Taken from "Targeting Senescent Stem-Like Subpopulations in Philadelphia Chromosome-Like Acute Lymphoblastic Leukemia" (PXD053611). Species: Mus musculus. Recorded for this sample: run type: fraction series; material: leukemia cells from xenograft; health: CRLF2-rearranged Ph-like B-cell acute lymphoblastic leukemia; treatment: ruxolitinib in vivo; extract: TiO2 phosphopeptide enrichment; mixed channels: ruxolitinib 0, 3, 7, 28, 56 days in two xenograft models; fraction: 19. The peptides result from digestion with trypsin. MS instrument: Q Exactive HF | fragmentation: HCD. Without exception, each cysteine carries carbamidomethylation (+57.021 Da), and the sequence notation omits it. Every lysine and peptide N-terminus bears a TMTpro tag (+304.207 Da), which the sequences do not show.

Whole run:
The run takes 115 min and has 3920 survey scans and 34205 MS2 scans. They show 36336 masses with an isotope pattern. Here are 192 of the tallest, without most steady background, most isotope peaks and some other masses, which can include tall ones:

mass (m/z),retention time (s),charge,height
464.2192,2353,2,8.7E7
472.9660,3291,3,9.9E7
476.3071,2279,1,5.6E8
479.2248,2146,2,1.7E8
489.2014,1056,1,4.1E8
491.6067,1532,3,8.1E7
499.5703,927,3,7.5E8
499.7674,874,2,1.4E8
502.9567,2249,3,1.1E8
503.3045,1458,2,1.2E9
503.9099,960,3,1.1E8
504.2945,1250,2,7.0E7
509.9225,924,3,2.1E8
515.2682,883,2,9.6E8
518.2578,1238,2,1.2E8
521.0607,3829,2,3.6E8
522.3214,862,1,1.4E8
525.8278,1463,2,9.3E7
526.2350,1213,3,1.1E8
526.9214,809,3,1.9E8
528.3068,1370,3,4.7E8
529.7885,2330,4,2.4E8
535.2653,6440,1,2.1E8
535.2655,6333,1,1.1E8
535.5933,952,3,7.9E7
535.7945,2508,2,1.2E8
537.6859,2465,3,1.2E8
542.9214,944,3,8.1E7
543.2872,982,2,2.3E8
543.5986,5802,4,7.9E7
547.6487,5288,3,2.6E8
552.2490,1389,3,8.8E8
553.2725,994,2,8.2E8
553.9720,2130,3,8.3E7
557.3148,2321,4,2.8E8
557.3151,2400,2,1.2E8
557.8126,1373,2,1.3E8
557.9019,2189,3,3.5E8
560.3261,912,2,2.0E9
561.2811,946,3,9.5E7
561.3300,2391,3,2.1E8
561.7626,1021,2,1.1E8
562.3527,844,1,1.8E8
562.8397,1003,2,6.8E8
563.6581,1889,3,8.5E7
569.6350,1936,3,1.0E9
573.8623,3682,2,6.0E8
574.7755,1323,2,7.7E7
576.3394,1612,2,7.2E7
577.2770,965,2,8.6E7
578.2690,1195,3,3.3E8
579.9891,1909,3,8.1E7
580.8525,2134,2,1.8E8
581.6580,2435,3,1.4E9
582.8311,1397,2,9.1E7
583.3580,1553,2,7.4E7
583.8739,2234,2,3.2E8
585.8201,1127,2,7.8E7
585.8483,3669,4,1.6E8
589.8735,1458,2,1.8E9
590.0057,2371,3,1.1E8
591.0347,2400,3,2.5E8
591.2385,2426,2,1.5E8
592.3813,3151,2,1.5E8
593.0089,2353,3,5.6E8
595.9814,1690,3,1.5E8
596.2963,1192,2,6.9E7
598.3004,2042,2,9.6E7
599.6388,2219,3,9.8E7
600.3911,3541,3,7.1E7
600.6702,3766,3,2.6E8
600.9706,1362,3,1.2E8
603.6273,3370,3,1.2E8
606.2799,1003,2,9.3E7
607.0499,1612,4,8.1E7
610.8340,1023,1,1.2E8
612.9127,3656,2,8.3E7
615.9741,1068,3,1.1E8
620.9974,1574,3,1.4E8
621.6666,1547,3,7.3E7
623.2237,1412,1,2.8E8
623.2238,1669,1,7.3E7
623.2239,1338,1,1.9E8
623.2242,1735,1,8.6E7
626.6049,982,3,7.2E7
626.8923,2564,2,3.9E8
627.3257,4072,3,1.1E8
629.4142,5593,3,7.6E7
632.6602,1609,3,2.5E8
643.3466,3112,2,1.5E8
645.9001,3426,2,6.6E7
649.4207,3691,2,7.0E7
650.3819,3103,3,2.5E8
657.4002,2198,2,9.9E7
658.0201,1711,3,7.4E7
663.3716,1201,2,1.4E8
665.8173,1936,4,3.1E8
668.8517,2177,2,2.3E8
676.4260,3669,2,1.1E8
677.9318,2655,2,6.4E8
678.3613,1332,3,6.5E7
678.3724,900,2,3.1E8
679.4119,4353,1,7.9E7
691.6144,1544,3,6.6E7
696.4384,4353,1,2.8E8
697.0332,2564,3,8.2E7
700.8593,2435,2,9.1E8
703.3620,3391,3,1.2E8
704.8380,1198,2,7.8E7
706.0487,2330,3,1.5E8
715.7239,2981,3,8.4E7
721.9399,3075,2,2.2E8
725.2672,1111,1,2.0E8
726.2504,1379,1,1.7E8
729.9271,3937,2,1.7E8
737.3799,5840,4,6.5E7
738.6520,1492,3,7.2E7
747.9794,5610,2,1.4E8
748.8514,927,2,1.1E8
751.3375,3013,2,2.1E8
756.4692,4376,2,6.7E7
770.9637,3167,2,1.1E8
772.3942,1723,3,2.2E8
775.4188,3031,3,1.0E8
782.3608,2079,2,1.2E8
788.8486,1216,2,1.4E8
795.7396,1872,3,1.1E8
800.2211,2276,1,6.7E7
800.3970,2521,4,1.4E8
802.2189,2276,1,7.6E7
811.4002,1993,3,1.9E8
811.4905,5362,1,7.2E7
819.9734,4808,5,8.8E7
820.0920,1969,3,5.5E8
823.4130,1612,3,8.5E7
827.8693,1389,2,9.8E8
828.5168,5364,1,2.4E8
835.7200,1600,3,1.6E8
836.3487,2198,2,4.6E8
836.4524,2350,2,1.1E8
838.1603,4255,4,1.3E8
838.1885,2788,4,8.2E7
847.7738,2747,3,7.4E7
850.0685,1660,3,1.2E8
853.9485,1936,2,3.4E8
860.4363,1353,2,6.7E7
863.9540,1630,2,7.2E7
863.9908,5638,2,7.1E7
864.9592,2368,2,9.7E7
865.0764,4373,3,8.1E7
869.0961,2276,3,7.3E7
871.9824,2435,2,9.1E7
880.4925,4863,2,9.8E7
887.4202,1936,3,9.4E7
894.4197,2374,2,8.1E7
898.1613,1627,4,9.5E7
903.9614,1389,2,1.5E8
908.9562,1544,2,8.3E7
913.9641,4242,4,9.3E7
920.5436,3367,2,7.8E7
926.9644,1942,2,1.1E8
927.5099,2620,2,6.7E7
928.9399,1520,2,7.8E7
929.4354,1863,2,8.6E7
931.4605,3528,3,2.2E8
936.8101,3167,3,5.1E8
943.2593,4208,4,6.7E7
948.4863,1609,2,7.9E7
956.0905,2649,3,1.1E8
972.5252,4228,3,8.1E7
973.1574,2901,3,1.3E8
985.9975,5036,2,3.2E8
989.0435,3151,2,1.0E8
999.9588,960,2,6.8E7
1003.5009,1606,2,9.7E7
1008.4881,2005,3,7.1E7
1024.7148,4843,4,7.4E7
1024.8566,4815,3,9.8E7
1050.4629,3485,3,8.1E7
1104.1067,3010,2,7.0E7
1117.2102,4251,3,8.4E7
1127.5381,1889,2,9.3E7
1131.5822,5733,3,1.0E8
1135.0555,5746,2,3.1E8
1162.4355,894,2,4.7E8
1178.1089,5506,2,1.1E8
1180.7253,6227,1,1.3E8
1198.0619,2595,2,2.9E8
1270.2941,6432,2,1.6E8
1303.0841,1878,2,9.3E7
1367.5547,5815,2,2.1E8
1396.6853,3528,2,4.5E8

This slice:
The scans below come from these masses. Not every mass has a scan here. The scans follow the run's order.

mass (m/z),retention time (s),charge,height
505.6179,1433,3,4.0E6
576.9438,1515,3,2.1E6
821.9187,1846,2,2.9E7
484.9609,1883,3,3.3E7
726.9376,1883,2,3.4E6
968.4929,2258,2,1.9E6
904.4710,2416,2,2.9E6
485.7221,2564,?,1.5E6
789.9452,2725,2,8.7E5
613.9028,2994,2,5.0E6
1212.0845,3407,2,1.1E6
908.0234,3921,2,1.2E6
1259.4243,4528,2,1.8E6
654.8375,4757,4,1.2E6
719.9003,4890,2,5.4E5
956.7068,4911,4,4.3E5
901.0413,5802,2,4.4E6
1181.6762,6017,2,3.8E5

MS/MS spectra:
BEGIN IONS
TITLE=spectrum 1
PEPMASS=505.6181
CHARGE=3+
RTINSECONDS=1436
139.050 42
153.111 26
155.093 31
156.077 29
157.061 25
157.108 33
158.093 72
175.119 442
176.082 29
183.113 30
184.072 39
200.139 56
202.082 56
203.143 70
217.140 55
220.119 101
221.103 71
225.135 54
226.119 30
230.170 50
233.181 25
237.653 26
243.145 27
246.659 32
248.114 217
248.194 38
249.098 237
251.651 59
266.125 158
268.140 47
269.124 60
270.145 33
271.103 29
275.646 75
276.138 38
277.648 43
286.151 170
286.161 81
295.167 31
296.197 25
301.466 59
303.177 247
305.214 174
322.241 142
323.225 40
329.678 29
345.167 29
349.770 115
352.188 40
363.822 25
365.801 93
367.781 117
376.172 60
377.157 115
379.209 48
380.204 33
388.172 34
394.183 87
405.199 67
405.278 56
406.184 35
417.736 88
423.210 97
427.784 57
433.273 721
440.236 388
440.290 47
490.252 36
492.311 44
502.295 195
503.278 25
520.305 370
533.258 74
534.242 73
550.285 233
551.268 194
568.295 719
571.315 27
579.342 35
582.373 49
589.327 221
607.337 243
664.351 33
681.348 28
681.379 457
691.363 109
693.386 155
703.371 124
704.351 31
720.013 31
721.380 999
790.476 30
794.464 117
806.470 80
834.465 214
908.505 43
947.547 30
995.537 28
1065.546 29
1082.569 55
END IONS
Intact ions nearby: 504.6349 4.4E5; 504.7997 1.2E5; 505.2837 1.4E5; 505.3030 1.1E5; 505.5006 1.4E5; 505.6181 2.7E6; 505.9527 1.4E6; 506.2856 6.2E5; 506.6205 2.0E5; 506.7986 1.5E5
Peak annotations: 721.38 b4, 433.27 b1, 568.30 y4, 681.38 y5, 175.12 y1, 440.24 y3, 520.31 b2, 303.18 y2, 607.34 b3, 550.29 y4-H2O, 589.33 b3-H2O, 834.47 b5, 502.30 b2-H2O, 551.27 y4-NH3, 305.21 whole tag, 286.15 y2-NH3, 266.13 internal QH, 693.39 a4, 703.37 b4-H2O, 794.46 y6, 423.21 y3-NH3, 394.18 internal QHQ, 806.47 a5, 158.09 y1-NH3, 405.28 a1, 202.08 internal SN, 1082.57 y9, 379.21 internal IQH, 492.31 a2, 908.51 y7, 184.07 internal SN-H2O, 276.14 y4-NH3++, 579.34 a3, 157.11 y1-H2O, 664.35 y5-NH3, 704.35 b4-NH3, 947.55 b6, 1065.55 y9-NH3, 995.54 y8, 503.28 b2-NH3
Sequences that fit:
1. QSSNLIQHQR - confident

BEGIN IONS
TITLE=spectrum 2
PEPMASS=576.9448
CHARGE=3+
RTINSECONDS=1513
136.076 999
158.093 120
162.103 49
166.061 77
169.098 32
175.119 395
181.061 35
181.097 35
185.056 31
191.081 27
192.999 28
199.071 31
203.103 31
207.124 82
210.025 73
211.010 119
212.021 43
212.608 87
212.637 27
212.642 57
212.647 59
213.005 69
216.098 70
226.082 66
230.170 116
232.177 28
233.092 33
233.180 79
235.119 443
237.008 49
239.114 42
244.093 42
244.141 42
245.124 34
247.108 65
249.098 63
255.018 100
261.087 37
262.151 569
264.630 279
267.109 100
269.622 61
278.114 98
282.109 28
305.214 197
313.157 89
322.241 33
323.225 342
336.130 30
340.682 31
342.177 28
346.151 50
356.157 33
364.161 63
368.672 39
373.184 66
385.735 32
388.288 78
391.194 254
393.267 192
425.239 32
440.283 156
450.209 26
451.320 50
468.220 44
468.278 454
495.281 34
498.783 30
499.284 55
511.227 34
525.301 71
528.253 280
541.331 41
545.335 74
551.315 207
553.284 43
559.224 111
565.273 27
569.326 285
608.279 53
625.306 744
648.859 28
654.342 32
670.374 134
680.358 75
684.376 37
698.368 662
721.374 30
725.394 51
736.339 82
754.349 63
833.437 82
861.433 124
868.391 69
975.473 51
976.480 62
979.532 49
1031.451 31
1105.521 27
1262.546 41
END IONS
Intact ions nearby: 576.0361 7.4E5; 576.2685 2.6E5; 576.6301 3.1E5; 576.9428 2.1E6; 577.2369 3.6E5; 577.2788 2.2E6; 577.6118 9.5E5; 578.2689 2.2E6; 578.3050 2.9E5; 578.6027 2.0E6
Peak annotations: 136.08 Imm-Y, 625.31 y5, 698.37 b3, 262.15 y2, 468.28 b1, 235.12 internal PH, 175.12 y1, 569.33 b2, 528.25 y4, 264.63 y4++, 391.19 y3, 551.32 b2-H2O, 305.21 whole tag, 440.28 a1, 670.37 a3, 861.43 b4, 158.09 y1-NH3, 267.11 internal HE, 278.11 internal YN, 313.16 y5++, 207.12 internal PH-CO, 736.34 y6-H2O, 833.44 a4, 680.36 b3-H2O, 216.10 internal NE-CO, 868.39 y7, 226.08 internal NE-H2O, 373.18 y3-H2O, 249.10 internal HE-H2O, 754.35 y6, 364.16 internal EPH, 976.48 b5 iso1, 608.28 y5-NH3, 975.47 b5, 346.15 internal EPH-H2O, 239.11 internal HE-CO, 244.09 internal NE, 244.14 y2-H2O, 541.33 a2, 368.67 y6-H2O++, 245.12 y2-NH3, 511.23 y4-NH3, 1031.45 y8
Sequences that fit:
1. YTEYNEPHESR - confident

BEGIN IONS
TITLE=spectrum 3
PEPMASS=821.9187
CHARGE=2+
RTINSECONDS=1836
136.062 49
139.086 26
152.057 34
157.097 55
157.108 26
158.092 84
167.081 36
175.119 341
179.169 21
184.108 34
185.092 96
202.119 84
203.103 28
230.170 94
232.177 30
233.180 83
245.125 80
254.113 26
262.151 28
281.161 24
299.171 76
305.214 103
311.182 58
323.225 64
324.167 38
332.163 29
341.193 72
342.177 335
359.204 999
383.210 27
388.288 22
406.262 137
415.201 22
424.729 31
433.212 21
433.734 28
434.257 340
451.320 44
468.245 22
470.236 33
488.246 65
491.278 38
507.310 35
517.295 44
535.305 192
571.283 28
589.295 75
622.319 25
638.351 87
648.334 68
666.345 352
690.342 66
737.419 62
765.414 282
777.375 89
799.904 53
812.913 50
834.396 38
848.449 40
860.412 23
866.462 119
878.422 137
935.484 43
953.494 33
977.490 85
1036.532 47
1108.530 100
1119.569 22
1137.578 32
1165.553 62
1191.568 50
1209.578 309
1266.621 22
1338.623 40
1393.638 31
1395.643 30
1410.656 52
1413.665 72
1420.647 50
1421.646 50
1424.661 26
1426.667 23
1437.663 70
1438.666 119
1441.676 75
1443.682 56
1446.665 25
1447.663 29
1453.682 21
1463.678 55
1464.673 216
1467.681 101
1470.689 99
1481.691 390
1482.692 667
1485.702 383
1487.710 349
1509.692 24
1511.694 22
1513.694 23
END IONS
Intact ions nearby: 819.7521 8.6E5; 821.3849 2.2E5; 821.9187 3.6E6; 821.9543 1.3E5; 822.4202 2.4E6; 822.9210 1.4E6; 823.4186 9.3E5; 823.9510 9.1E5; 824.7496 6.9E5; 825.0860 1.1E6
Peak annotations: 666.35 b3, 175.12 y1, 765.41 b4, 535.31 b2, 406.26 b1, 878.42 y8, 866.46 b5, 305.21 whole tag, 1108.53 y10, 777.38 y7, 638.35 a3, 977.49 y9, 158.09 y1-NH3, 648.33 b3-H2O, 737.42 a4, 812.91 precursor-H2O++, 517.30 b2-H2O, 848.45 b5-H2O, 507.31 a2, 332.16 internal MVT, 157.11 y1-H2O, 860.41 y8-H2O
Sequences that fit:
1. TEMVTISDASQ(deam)R - leaning
2. TEMVTSIDASQ(deam)R - doubtful

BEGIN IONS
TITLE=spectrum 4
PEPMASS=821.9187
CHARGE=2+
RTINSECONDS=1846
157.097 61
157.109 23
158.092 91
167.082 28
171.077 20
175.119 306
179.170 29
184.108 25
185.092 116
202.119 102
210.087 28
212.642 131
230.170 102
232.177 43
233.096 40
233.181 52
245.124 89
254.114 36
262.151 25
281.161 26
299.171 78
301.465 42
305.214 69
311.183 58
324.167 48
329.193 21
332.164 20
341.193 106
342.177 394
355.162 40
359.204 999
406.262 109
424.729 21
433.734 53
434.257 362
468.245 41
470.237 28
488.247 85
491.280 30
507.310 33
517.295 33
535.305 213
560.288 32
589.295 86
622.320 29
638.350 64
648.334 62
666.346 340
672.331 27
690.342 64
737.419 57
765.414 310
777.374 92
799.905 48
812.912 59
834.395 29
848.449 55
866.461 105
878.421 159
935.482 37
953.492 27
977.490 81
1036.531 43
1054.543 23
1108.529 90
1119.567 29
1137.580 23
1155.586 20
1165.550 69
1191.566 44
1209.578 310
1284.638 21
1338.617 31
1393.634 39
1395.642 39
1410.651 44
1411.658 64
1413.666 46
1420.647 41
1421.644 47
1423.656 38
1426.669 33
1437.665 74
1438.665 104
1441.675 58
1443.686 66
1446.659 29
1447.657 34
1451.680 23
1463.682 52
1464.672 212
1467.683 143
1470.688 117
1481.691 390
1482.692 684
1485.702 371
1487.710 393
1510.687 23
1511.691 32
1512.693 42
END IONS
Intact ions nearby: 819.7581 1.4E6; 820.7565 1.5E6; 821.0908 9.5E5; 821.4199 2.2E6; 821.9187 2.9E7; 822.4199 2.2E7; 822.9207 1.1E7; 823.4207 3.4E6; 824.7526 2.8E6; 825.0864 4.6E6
Peak annotations: 666.35 b3, 765.41 b4, 175.12 y1, 535.31 b2, 878.42 y8, 406.26 b1, 866.46 b5, 777.37 y7, 158.09 y1-NH3, 1108.53 y10, 977.49 y9, 305.21 whole tag, 638.35 a3, 648.33 b3-H2O, 812.91 precursor-H2O++, 737.42 a4, 848.45 b5-H2O, 517.30 b2-H2O, 507.31 a2, 157.11 y1-H2O, 1451.68 b11-NH3, 332.16 internal MVT
Sequences that fit:
1. TEMVTISDASQ(deam)R - tentative
2. TEMVTSIDASQ(deam)R - tentative

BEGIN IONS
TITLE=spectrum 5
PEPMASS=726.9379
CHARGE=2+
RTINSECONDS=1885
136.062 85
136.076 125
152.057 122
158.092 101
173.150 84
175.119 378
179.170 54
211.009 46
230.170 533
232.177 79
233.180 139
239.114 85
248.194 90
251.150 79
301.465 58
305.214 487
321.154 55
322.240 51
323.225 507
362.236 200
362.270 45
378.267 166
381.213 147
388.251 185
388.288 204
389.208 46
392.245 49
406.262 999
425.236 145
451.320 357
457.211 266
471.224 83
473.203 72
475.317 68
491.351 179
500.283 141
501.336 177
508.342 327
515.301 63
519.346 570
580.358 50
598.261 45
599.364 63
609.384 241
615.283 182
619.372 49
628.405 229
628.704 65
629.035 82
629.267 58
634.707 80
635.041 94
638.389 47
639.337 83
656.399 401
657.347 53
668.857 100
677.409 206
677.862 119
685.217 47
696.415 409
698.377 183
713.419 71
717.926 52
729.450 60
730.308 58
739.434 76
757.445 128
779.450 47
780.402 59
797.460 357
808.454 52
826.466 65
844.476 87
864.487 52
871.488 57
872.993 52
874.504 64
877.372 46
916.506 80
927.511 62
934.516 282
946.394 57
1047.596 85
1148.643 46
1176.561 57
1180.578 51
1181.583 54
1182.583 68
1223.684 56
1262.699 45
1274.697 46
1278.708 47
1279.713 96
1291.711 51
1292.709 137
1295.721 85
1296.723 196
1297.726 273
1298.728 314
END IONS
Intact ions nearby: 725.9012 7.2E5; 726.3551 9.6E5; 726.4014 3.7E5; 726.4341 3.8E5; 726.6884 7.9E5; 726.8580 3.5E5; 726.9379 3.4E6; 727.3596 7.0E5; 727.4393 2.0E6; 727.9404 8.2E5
Peak annotations: 406.26 b1, 519.35 b2, 305.21 whole tag, 696.42 y4, 656.40 b3, 797.46 y5, 451.32 y1, 508.34 y2, 934.52 y6, 609.38 y3, 628.41 a3, 491.35 a2, 501.34 b2-H2O, 378.27 a1, 757.45 b4, 844.48 b5, 1047.60 y7, 916.51 y6-H2O, 739.43 b4-H2O, 826.47 b5-H2O, 515.30 y7-H2O++, 927.51 b6-H2O, 729.45 a4, 717.93 precursor-H2O++, 638.39 b3-H2O, 779.45 y5-H2O
Sequences that fit:
1. TIHTSTGK - confident

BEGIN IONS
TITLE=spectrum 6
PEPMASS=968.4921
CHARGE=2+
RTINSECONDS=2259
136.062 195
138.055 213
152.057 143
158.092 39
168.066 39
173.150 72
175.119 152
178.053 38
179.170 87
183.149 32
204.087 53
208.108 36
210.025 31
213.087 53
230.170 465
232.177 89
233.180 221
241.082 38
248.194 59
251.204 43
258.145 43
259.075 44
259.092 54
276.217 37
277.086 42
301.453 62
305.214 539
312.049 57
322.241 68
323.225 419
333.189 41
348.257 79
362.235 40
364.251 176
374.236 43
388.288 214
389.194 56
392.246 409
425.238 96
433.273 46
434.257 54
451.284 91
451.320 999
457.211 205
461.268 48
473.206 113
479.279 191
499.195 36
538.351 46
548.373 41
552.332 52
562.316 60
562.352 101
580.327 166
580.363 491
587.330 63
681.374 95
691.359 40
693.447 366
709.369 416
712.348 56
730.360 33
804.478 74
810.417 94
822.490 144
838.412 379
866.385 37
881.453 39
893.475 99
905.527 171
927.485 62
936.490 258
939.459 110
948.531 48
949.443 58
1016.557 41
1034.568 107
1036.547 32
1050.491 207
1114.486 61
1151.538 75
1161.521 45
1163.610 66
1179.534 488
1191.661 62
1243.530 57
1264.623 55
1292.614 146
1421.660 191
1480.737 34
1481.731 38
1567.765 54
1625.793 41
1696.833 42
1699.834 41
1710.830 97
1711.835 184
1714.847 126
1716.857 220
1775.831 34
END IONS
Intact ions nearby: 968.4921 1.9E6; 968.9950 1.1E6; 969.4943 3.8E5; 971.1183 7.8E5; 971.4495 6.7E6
Peak annotations: 451.32 y1, 305.21 whole tag, 580.36 y2, 1179.53 b8-CH4SO, 709.37 b4, 392.25 b1, 838.41 b5, 693.45 y3, 936.49 precursor-CH4SO++, 1050.49 b7-CH4SO, 479.28 b2, 1421.66 b10-CH4SO, 364.25 a1, 905.53 y5-CH4SO, 580.33 b3, 1292.61 b9-CH4SO, 822.49 y4, 1034.57 y6-CH4SO, 562.35 y2-H2O, 681.37 a4, 810.42 a5, 451.28 a2, 804.48 y4-H2O, 1163.61 y7-CH4SO, 1114.49 b7, 562.32 b3-H2O, 949.44 b6-H2O, 1243.53 b8, 552.33 a3, 461.27 b2-H2O, 691.36 b4-H2O, 1481.73 y10-CH4SO iso1, 1480.74 y10-CH4SO
Sequences that fit:
1. SSTEEEM(ox)EIEK - confident

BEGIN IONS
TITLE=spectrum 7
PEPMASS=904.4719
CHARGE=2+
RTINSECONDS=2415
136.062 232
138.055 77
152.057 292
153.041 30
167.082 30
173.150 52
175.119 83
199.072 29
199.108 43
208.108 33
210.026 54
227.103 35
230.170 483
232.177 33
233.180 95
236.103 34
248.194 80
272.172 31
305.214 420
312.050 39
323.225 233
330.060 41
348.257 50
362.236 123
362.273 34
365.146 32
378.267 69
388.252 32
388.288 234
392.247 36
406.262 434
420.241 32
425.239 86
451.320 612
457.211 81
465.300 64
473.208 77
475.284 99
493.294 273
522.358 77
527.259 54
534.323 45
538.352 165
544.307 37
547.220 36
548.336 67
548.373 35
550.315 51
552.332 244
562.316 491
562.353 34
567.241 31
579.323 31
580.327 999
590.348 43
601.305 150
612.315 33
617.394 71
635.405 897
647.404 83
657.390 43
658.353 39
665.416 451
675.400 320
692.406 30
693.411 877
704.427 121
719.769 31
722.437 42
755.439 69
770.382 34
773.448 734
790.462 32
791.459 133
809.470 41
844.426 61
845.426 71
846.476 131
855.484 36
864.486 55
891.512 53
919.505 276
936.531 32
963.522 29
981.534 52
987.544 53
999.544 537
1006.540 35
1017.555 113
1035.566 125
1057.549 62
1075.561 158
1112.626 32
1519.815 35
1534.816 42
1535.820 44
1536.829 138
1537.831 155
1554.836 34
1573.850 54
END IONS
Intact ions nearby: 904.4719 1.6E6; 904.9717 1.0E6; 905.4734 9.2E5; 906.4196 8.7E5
Peak annotations: 580.33 b3, 635.41 y3, 693.41 b4, 451.32 y1, 562.32 b3-H2O, 665.42 a4, 406.26 b1, 305.21 whole tag, 675.40 b4-H2O, 919.51 b6, 493.29 b2, 552.33 a3, 538.35 y2, 1075.56 b8-H3PO4, 791.46 y5-H3PO4, 704.43 y4-H3PO4, 1017.56 y7-H3PO4, 475.28 b2-H2O, 617.39 y3-H2O, 378.27 a1, 465.30 a2, 891.51 a6, 199.11 internal PE-CO, 855.48 precursor-H3PO4++, 227.10 internal PE, 1006.54 b7, 790.46 b5
Sequences that fit:
1. TSSLPESS(ph)PSK - fairly confident
2. TSSLPES(ph)SPSK - doubtful

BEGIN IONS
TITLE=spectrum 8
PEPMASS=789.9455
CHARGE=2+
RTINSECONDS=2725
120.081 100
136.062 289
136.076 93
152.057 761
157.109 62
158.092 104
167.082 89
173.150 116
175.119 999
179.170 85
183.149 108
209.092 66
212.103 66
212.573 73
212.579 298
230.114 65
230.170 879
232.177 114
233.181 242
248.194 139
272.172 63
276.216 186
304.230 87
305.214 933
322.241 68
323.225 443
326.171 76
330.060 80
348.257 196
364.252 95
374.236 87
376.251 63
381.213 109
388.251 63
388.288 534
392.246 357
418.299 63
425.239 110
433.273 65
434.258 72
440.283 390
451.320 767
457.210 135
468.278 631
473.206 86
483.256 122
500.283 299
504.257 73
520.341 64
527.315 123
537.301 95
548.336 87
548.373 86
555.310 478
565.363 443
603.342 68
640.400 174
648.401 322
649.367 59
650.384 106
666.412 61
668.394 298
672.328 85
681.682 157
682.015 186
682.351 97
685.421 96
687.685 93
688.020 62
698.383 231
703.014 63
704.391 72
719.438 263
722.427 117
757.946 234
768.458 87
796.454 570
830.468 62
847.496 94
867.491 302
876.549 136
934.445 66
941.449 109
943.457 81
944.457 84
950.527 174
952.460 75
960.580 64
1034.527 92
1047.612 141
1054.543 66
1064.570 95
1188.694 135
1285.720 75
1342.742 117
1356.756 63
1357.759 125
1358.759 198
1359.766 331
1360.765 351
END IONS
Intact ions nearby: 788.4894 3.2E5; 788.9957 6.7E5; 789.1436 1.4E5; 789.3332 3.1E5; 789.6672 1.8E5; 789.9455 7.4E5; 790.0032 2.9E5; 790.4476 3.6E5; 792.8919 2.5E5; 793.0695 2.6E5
Peak annotations: 305.21 whole tag, 451.32 y1, 468.28 b1, 796.45 b4, 555.31 b2, 565.36 y2, 440.28 a1, 648.40 y3-CH4SO, 867.49 b5, 668.39 b3, 719.44 y4-CH4SO, 757.95 precursor-CH4SO++, 640.40 a3, 950.53 b6-CH4SO, 1047.61 y7-CH4SO, 527.32 a2, 650.38 b3-H2O, 537.30 b2-H2O, 1064.57 b7-CH4SO, 847.50 y5-CH4SO, 136.08 Imm-Y, 768.46 a4, 548.34 y2-NH3, 960.58 y6-CH4SO
Sequences that fit:
1. YSLQAM(ox)NK - confident

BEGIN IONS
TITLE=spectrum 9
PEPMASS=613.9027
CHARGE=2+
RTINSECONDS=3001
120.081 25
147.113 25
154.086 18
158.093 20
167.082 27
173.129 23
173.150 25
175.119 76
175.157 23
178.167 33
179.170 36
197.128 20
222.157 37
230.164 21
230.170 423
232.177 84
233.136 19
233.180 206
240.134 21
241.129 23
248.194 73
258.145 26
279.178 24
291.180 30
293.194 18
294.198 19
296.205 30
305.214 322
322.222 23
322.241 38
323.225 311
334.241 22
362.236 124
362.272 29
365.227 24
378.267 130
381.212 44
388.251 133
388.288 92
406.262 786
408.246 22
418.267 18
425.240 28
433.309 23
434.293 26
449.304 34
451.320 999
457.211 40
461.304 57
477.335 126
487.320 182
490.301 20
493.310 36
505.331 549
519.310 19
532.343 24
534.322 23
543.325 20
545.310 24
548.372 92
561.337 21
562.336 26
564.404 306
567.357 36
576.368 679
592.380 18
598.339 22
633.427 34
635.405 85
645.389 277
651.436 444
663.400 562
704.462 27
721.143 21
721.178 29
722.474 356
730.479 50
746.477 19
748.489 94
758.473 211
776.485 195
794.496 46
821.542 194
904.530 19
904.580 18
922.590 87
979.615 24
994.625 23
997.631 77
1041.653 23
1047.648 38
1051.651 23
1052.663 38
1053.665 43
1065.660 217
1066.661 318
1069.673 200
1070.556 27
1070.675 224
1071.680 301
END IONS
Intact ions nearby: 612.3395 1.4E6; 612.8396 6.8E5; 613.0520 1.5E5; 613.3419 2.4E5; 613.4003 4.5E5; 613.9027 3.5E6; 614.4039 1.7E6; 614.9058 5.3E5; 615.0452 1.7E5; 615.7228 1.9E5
Peak annotations: none
Sequences that fit: no confident match

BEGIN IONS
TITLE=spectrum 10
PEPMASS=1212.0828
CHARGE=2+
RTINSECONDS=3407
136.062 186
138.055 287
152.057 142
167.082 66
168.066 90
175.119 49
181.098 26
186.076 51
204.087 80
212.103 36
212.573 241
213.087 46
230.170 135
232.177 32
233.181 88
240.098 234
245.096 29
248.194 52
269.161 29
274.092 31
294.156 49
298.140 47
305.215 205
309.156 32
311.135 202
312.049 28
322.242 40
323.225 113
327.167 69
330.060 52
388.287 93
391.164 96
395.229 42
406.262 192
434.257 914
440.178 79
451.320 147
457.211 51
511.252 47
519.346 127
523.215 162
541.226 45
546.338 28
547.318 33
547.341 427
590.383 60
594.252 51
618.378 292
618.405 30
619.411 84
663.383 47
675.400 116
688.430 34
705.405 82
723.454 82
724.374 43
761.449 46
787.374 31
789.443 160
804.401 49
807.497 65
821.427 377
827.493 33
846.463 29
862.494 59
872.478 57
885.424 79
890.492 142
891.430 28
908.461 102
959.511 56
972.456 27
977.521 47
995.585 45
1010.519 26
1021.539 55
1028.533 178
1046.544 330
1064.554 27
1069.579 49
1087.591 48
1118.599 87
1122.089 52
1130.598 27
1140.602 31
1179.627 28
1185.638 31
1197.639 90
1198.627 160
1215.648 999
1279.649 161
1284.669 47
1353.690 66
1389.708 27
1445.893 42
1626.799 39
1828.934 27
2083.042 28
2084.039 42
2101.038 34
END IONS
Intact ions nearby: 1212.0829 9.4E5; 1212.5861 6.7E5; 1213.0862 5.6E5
Peak annotations: 1215.65 y12-CH4SO, 434.26 b1, 547.34 b2, 821.43 y8-CH4SO, 1046.54 b8-H3PO4, 618.38 b3, 305.22 whole tag, 406.26 a1, 1279.65 y12, 789.44 b5, 890.49 b6, 519.35 a2, 675.40 b4, 908.46 y9-CH4SO, 391.16 y3, 1118.60 y11-CH4SO, 885.42 y8, 327.17 y3-CH4SO, 590.38 a3, 862.49 a6, 872.48 b6-H2O, 959.51 b7-H2O, 1021.54 y10-CH4SO, 977.52 b7, 511.25 y5-CH4SO, 761.45 a5, 724.37 y7-CH4SO, 395.23 internal PPLS, 972.46 y9
Sequences that fit:
1. ELAGNTSS(ph)PPLSPGRPSPM(ox)Q - fairly confident

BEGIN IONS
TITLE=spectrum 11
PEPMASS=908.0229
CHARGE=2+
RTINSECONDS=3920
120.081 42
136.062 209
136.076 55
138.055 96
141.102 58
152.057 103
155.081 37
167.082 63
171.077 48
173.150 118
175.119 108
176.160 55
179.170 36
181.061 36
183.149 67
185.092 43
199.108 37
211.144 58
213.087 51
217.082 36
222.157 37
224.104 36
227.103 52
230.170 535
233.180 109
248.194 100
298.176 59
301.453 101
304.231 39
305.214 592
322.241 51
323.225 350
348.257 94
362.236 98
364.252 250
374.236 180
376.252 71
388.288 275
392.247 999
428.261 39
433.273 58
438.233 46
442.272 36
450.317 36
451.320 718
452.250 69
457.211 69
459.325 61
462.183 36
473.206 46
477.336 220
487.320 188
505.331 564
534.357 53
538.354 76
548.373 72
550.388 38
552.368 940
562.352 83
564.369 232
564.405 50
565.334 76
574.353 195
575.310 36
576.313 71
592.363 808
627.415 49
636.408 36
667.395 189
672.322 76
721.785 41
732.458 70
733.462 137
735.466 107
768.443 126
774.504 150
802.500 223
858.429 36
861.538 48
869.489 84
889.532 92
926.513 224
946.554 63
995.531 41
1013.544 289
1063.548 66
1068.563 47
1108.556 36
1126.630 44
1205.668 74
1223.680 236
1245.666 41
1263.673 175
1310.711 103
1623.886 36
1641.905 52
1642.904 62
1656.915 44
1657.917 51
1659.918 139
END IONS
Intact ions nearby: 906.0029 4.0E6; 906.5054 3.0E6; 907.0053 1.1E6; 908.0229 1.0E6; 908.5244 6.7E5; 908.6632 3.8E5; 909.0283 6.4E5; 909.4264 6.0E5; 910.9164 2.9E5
Peak annotations: 392.25 b1, 552.37 y2, 592.36 b3, 451.32 y1, 305.21 whole tag, 505.33 b2, 1013.54 y7, 364.25 a1, 1223.68 y9, 564.37 a3, 926.51 y6, 802.50 b5, 477.34 a2, 574.35 b3-H2O, 667.40 y3, 487.32 b2-H2O, 1263.67 b10, 774.50 a5, 768.44 y4, 1310.71 y10, 889.53 b6, 869.49 y5, 1205.67 y9-H2O, 183.15 internal PL-CO, 946.55 b7, 167.08 internal SP-H2O, 298.18 internal LSP, 211.14 internal PL, 534.36 y2-H2O, 861.54 a6, 1126.63 y8, 185.09 internal SP, 995.53 y7-H2O, 1245.67 b10-H2O, 217.08 internal TD
Sequences that fit:
1. SLSPLSGTTDTK - confident

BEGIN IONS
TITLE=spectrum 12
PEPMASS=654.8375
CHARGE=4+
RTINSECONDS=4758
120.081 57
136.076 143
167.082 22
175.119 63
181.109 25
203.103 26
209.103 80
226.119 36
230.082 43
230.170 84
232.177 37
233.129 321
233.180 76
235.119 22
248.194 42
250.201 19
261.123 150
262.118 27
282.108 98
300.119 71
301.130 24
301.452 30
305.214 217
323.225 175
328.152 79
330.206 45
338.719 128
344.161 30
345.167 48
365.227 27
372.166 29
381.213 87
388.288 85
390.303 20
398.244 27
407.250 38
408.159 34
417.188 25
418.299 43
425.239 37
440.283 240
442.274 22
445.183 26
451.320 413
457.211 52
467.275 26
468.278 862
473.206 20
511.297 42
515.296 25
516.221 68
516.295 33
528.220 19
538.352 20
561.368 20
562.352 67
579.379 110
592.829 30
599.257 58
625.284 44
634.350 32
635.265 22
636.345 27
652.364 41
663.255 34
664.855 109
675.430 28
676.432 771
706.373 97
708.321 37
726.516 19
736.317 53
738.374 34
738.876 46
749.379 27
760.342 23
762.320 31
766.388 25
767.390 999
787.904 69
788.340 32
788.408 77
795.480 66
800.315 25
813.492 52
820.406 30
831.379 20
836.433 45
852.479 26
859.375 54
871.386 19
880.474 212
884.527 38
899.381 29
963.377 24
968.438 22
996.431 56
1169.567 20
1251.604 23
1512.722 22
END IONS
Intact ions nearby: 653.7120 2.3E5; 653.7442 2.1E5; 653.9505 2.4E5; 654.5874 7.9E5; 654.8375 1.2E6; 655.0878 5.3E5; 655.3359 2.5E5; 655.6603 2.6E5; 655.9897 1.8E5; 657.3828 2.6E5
Peak annotations: 767.39 b4, 468.28 b1, 676.43 y3, 451.32 y1, 233.13 internal PY-CO, 440.28 a1, 305.21 whole tag, 880.47 b5, 261.12 internal PY, 136.08 Imm-Y, 338.72 y3++, 579.38 y2, 664.86 y9++, 282.11 internal PSD-H2O, 706.37 y10-CH4SO++, 209.10 internal HA, 300.12 internal PSD, 562.35 y2-NH3, 795.48 y4-H2O, 813.49 y4, 738.88 y10++ iso1, 330.21 y3-NH3++, 511.30 y6++, 652.36 b3, 407.25 y4++, 884.53 y5, 226.12 internal PQ, 408.16 internal PYM(ox), 738.37 y10++, 634.35 b3-H2O, 592.83 y7++, 372.17 internal YHA, 636.35 y8++, 749.38 b4-H2O, 445.18 internal GSYH, 852.48 a5, 181.11 internal HA-CO, 301.13 internal YH, 235.12 internal HP, 561.37 y2-H2O
Sequences that fit:
1. YPSDLPYM(ox)GSYHAHPQK isolated at M+1 - confident

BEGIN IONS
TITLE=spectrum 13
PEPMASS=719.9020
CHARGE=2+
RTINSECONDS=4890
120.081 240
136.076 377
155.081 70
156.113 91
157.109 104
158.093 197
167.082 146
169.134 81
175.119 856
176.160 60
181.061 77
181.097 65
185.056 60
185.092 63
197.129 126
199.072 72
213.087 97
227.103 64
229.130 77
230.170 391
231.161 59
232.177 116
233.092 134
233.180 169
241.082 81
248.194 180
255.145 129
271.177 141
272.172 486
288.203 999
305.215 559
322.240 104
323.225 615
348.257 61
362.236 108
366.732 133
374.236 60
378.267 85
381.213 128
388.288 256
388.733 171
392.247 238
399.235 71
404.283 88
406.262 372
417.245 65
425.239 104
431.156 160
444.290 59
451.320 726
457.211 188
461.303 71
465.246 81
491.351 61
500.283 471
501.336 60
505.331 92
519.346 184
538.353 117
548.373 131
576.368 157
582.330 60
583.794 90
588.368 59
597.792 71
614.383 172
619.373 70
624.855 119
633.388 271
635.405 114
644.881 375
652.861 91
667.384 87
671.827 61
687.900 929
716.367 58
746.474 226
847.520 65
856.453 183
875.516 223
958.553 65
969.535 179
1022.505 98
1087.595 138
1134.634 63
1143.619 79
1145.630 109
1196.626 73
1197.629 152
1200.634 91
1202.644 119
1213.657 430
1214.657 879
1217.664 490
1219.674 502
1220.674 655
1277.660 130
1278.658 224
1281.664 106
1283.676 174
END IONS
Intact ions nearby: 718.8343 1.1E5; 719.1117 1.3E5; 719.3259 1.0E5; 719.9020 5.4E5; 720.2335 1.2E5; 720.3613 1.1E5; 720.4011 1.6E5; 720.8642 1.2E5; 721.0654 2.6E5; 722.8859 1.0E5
Peak annotations: 288.20 y2, 687.90 precursor-CH4SO++, 175.12 y1, 305.22 whole tag, 500.28 y4-CH4SO, 406.26 b1, 633.39 b4, 746.47 b5, 875.52 b6, 158.09 y1-NH3, 519.35 b2, 856.45 y8-CH4SO, 969.54 y9-CH4SO, 576.37 b3, 271.18 y2-NH3, 1087.60 b8-CH4SO, 548.37 a3, 157.11 y1-H2O, 378.27 a1, 399.24 y3-H2O, 417.25 y3, 847.52 a6, 958.55 b7-CH4SO, 491.35 a2, 501.34 b2-H2O
Sequences that fit:
1. TLGGLEM(ox)ELR - fairly confident

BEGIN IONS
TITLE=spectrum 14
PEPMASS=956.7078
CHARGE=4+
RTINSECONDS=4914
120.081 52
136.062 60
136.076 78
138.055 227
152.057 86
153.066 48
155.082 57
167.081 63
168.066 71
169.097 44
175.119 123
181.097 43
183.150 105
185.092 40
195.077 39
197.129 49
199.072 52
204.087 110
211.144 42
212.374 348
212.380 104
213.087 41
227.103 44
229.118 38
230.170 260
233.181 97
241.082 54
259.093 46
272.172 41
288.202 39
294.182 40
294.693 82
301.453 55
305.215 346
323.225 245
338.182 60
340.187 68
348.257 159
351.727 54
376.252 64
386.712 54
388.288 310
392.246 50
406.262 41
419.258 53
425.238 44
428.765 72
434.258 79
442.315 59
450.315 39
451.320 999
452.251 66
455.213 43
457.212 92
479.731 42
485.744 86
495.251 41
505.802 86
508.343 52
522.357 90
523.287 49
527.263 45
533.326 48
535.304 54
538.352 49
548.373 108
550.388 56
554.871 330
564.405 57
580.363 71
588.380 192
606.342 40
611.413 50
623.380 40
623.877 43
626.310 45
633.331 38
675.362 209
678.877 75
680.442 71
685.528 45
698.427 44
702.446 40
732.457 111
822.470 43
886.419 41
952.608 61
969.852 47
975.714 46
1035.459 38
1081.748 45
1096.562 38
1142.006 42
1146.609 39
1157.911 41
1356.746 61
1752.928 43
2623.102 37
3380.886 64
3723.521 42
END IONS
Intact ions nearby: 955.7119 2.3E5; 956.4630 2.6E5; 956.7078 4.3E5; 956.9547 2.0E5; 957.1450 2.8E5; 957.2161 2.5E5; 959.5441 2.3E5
Peak annotations: 451.32 y1, 305.22 whole tag, 675.36 b4-H3PO4, 588.38 y2, 294.69 y2++, 678.88 y9++, 340.19 internal PLE, 1356.75 y9, 535.30 b2, 698.43 y3-H2O, 455.21 internal IEDP, 406.26 b1, 606.34 b3, 1146.61 y7
Sequences that fit:
1. TEAS(ph)PESMLSPSHGSN(deam)LIEDPLEAETQHK - leaning
2. TEAS(ph)PESMLSPSHGSNLIEDPLEAETQHK isolated at M+1 - doubtful

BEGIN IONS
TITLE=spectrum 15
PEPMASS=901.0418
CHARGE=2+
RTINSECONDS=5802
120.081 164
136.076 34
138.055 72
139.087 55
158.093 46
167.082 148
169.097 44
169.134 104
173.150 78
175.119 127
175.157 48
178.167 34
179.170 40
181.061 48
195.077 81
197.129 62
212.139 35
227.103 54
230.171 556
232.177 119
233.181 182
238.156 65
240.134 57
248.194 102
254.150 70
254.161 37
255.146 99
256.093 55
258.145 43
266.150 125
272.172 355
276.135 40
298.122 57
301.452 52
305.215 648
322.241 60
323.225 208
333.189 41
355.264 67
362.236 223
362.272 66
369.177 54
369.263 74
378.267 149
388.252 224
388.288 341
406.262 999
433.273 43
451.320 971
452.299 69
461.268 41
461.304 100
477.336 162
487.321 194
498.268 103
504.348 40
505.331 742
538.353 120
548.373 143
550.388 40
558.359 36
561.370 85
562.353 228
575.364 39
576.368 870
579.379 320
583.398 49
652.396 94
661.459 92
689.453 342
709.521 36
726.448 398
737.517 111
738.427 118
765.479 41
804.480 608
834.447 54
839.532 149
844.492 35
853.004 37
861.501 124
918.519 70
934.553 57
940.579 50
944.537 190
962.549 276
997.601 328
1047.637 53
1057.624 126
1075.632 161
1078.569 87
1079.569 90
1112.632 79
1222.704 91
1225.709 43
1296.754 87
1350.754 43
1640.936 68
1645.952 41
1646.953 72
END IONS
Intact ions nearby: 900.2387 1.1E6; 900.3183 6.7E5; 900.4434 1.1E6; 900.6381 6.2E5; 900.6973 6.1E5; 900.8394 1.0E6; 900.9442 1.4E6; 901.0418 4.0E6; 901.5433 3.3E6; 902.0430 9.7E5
Peak annotations: 406.26 b1, 451.32 y1, 576.37 b3, 505.33 b2, 305.22 whole tag, 804.48 b5, 726.45 y3, 689.45 b4, 997.60 y6, 579.38 y2, 962.55 b7, 562.35 y2-NH3, 487.32 b2-H2O, 944.54 b7-H2O, 120.08 Imm-F, 477.34 a2, 1075.63 b8, 839.53 y4, 378.27 a1, 548.37 a3, 1057.62 b8-H2O, 861.50 b6, 661.46 a4, 1222.70 b9, 1296.75 y9, 561.37 y2-H2O, 1112.63 y7, 934.55 a7, 1047.64 a8, 940.58 y5, 1350.75 b10, 1225.71 y8, 276.14 internal FQ, 558.36 b3-H2O
Sequences that fit:
1. TVALDGTLFQK - confident

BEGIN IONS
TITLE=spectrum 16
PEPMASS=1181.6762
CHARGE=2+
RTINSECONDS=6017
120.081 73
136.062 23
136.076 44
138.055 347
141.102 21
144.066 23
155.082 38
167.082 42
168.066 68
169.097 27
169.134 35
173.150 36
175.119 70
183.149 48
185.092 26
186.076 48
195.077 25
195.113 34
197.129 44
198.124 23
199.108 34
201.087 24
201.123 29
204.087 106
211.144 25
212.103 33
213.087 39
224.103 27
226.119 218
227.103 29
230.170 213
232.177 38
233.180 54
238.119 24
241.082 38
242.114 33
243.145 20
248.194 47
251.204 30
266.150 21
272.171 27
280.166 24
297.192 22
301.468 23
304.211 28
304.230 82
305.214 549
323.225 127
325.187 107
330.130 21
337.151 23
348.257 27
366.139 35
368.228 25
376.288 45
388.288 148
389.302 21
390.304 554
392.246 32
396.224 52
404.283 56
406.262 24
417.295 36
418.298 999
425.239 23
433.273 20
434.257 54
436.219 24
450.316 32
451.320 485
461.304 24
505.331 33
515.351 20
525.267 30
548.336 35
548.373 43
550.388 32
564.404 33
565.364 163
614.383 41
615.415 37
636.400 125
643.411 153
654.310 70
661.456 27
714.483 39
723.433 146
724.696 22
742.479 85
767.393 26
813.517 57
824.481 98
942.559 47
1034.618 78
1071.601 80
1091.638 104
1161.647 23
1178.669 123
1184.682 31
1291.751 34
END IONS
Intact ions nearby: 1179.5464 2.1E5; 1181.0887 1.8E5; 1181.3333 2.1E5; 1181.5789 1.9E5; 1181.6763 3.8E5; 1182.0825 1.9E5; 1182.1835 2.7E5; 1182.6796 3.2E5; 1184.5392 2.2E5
Peak annotations: 418.30 b1, 390.30 a1, 305.21 whole tag, 451.32 y1, 226.12 internal PQ, 565.36 y2, 643.41 b3, 723.43 y4, 636.40 y3, 1178.67 y9, 325.19 internal PQV, 1091.64 y8, 824.48 y5, 742.48 b4, 1071.60 b7, 1034.62 y7, 654.31 internal PQVAEE, 813.52 b5, 396.22 internal PQVA, 183.15 internal PL-CO, 942.56 b6, 714.48 a4, 155.08 internal GP, 615.42 a3, 548.34 y2-NH3, 1291.75 y10, 242.11 internal SGP, 1184.68 b8, 525.27 internal PQVAE, 201.12 internal IS, 224.10 internal SGP-H2O, 211.14 internal PL, 201.09 internal AE, 1161.65 y9-NH3, 198.12 internal PQ-CO, 330.13 internal AEE, 515.35 b2
Sequences that fit:
1. LPQVAEEISGPLTSANK - confident

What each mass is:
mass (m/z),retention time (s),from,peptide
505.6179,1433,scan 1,QSSNLIQHQR
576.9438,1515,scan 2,YTEYNEPHESR
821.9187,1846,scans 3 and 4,TEMVTISDASQ(deam)R (uncertain)
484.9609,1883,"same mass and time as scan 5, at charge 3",TIHTSTGK
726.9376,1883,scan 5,TIHTSTGK
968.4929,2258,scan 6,SSTEEEM(ox)EIEK
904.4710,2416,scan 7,TSSLPESS(ph)PSK (site uncertain)
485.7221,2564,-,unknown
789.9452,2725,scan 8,YSLQAM(ox)NK
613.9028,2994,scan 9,unknown
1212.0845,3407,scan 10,ELAGNTSS(ph)PPLSPGRPSPM(ox)Q
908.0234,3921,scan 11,SLSPLSGTTDTK
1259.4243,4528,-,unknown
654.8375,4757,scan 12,YPSDLPYM(ox)GSYHAHPQK isolated at M+1
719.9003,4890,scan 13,TLGGLEM(ox)ELR
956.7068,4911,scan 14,TEAS(ph)PESMLSPSHGSN(deam)LIEDPLEAETQHK (uncertain)
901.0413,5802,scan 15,TVALDGTLFQK
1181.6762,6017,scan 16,LPQVAEEISGPLTSANK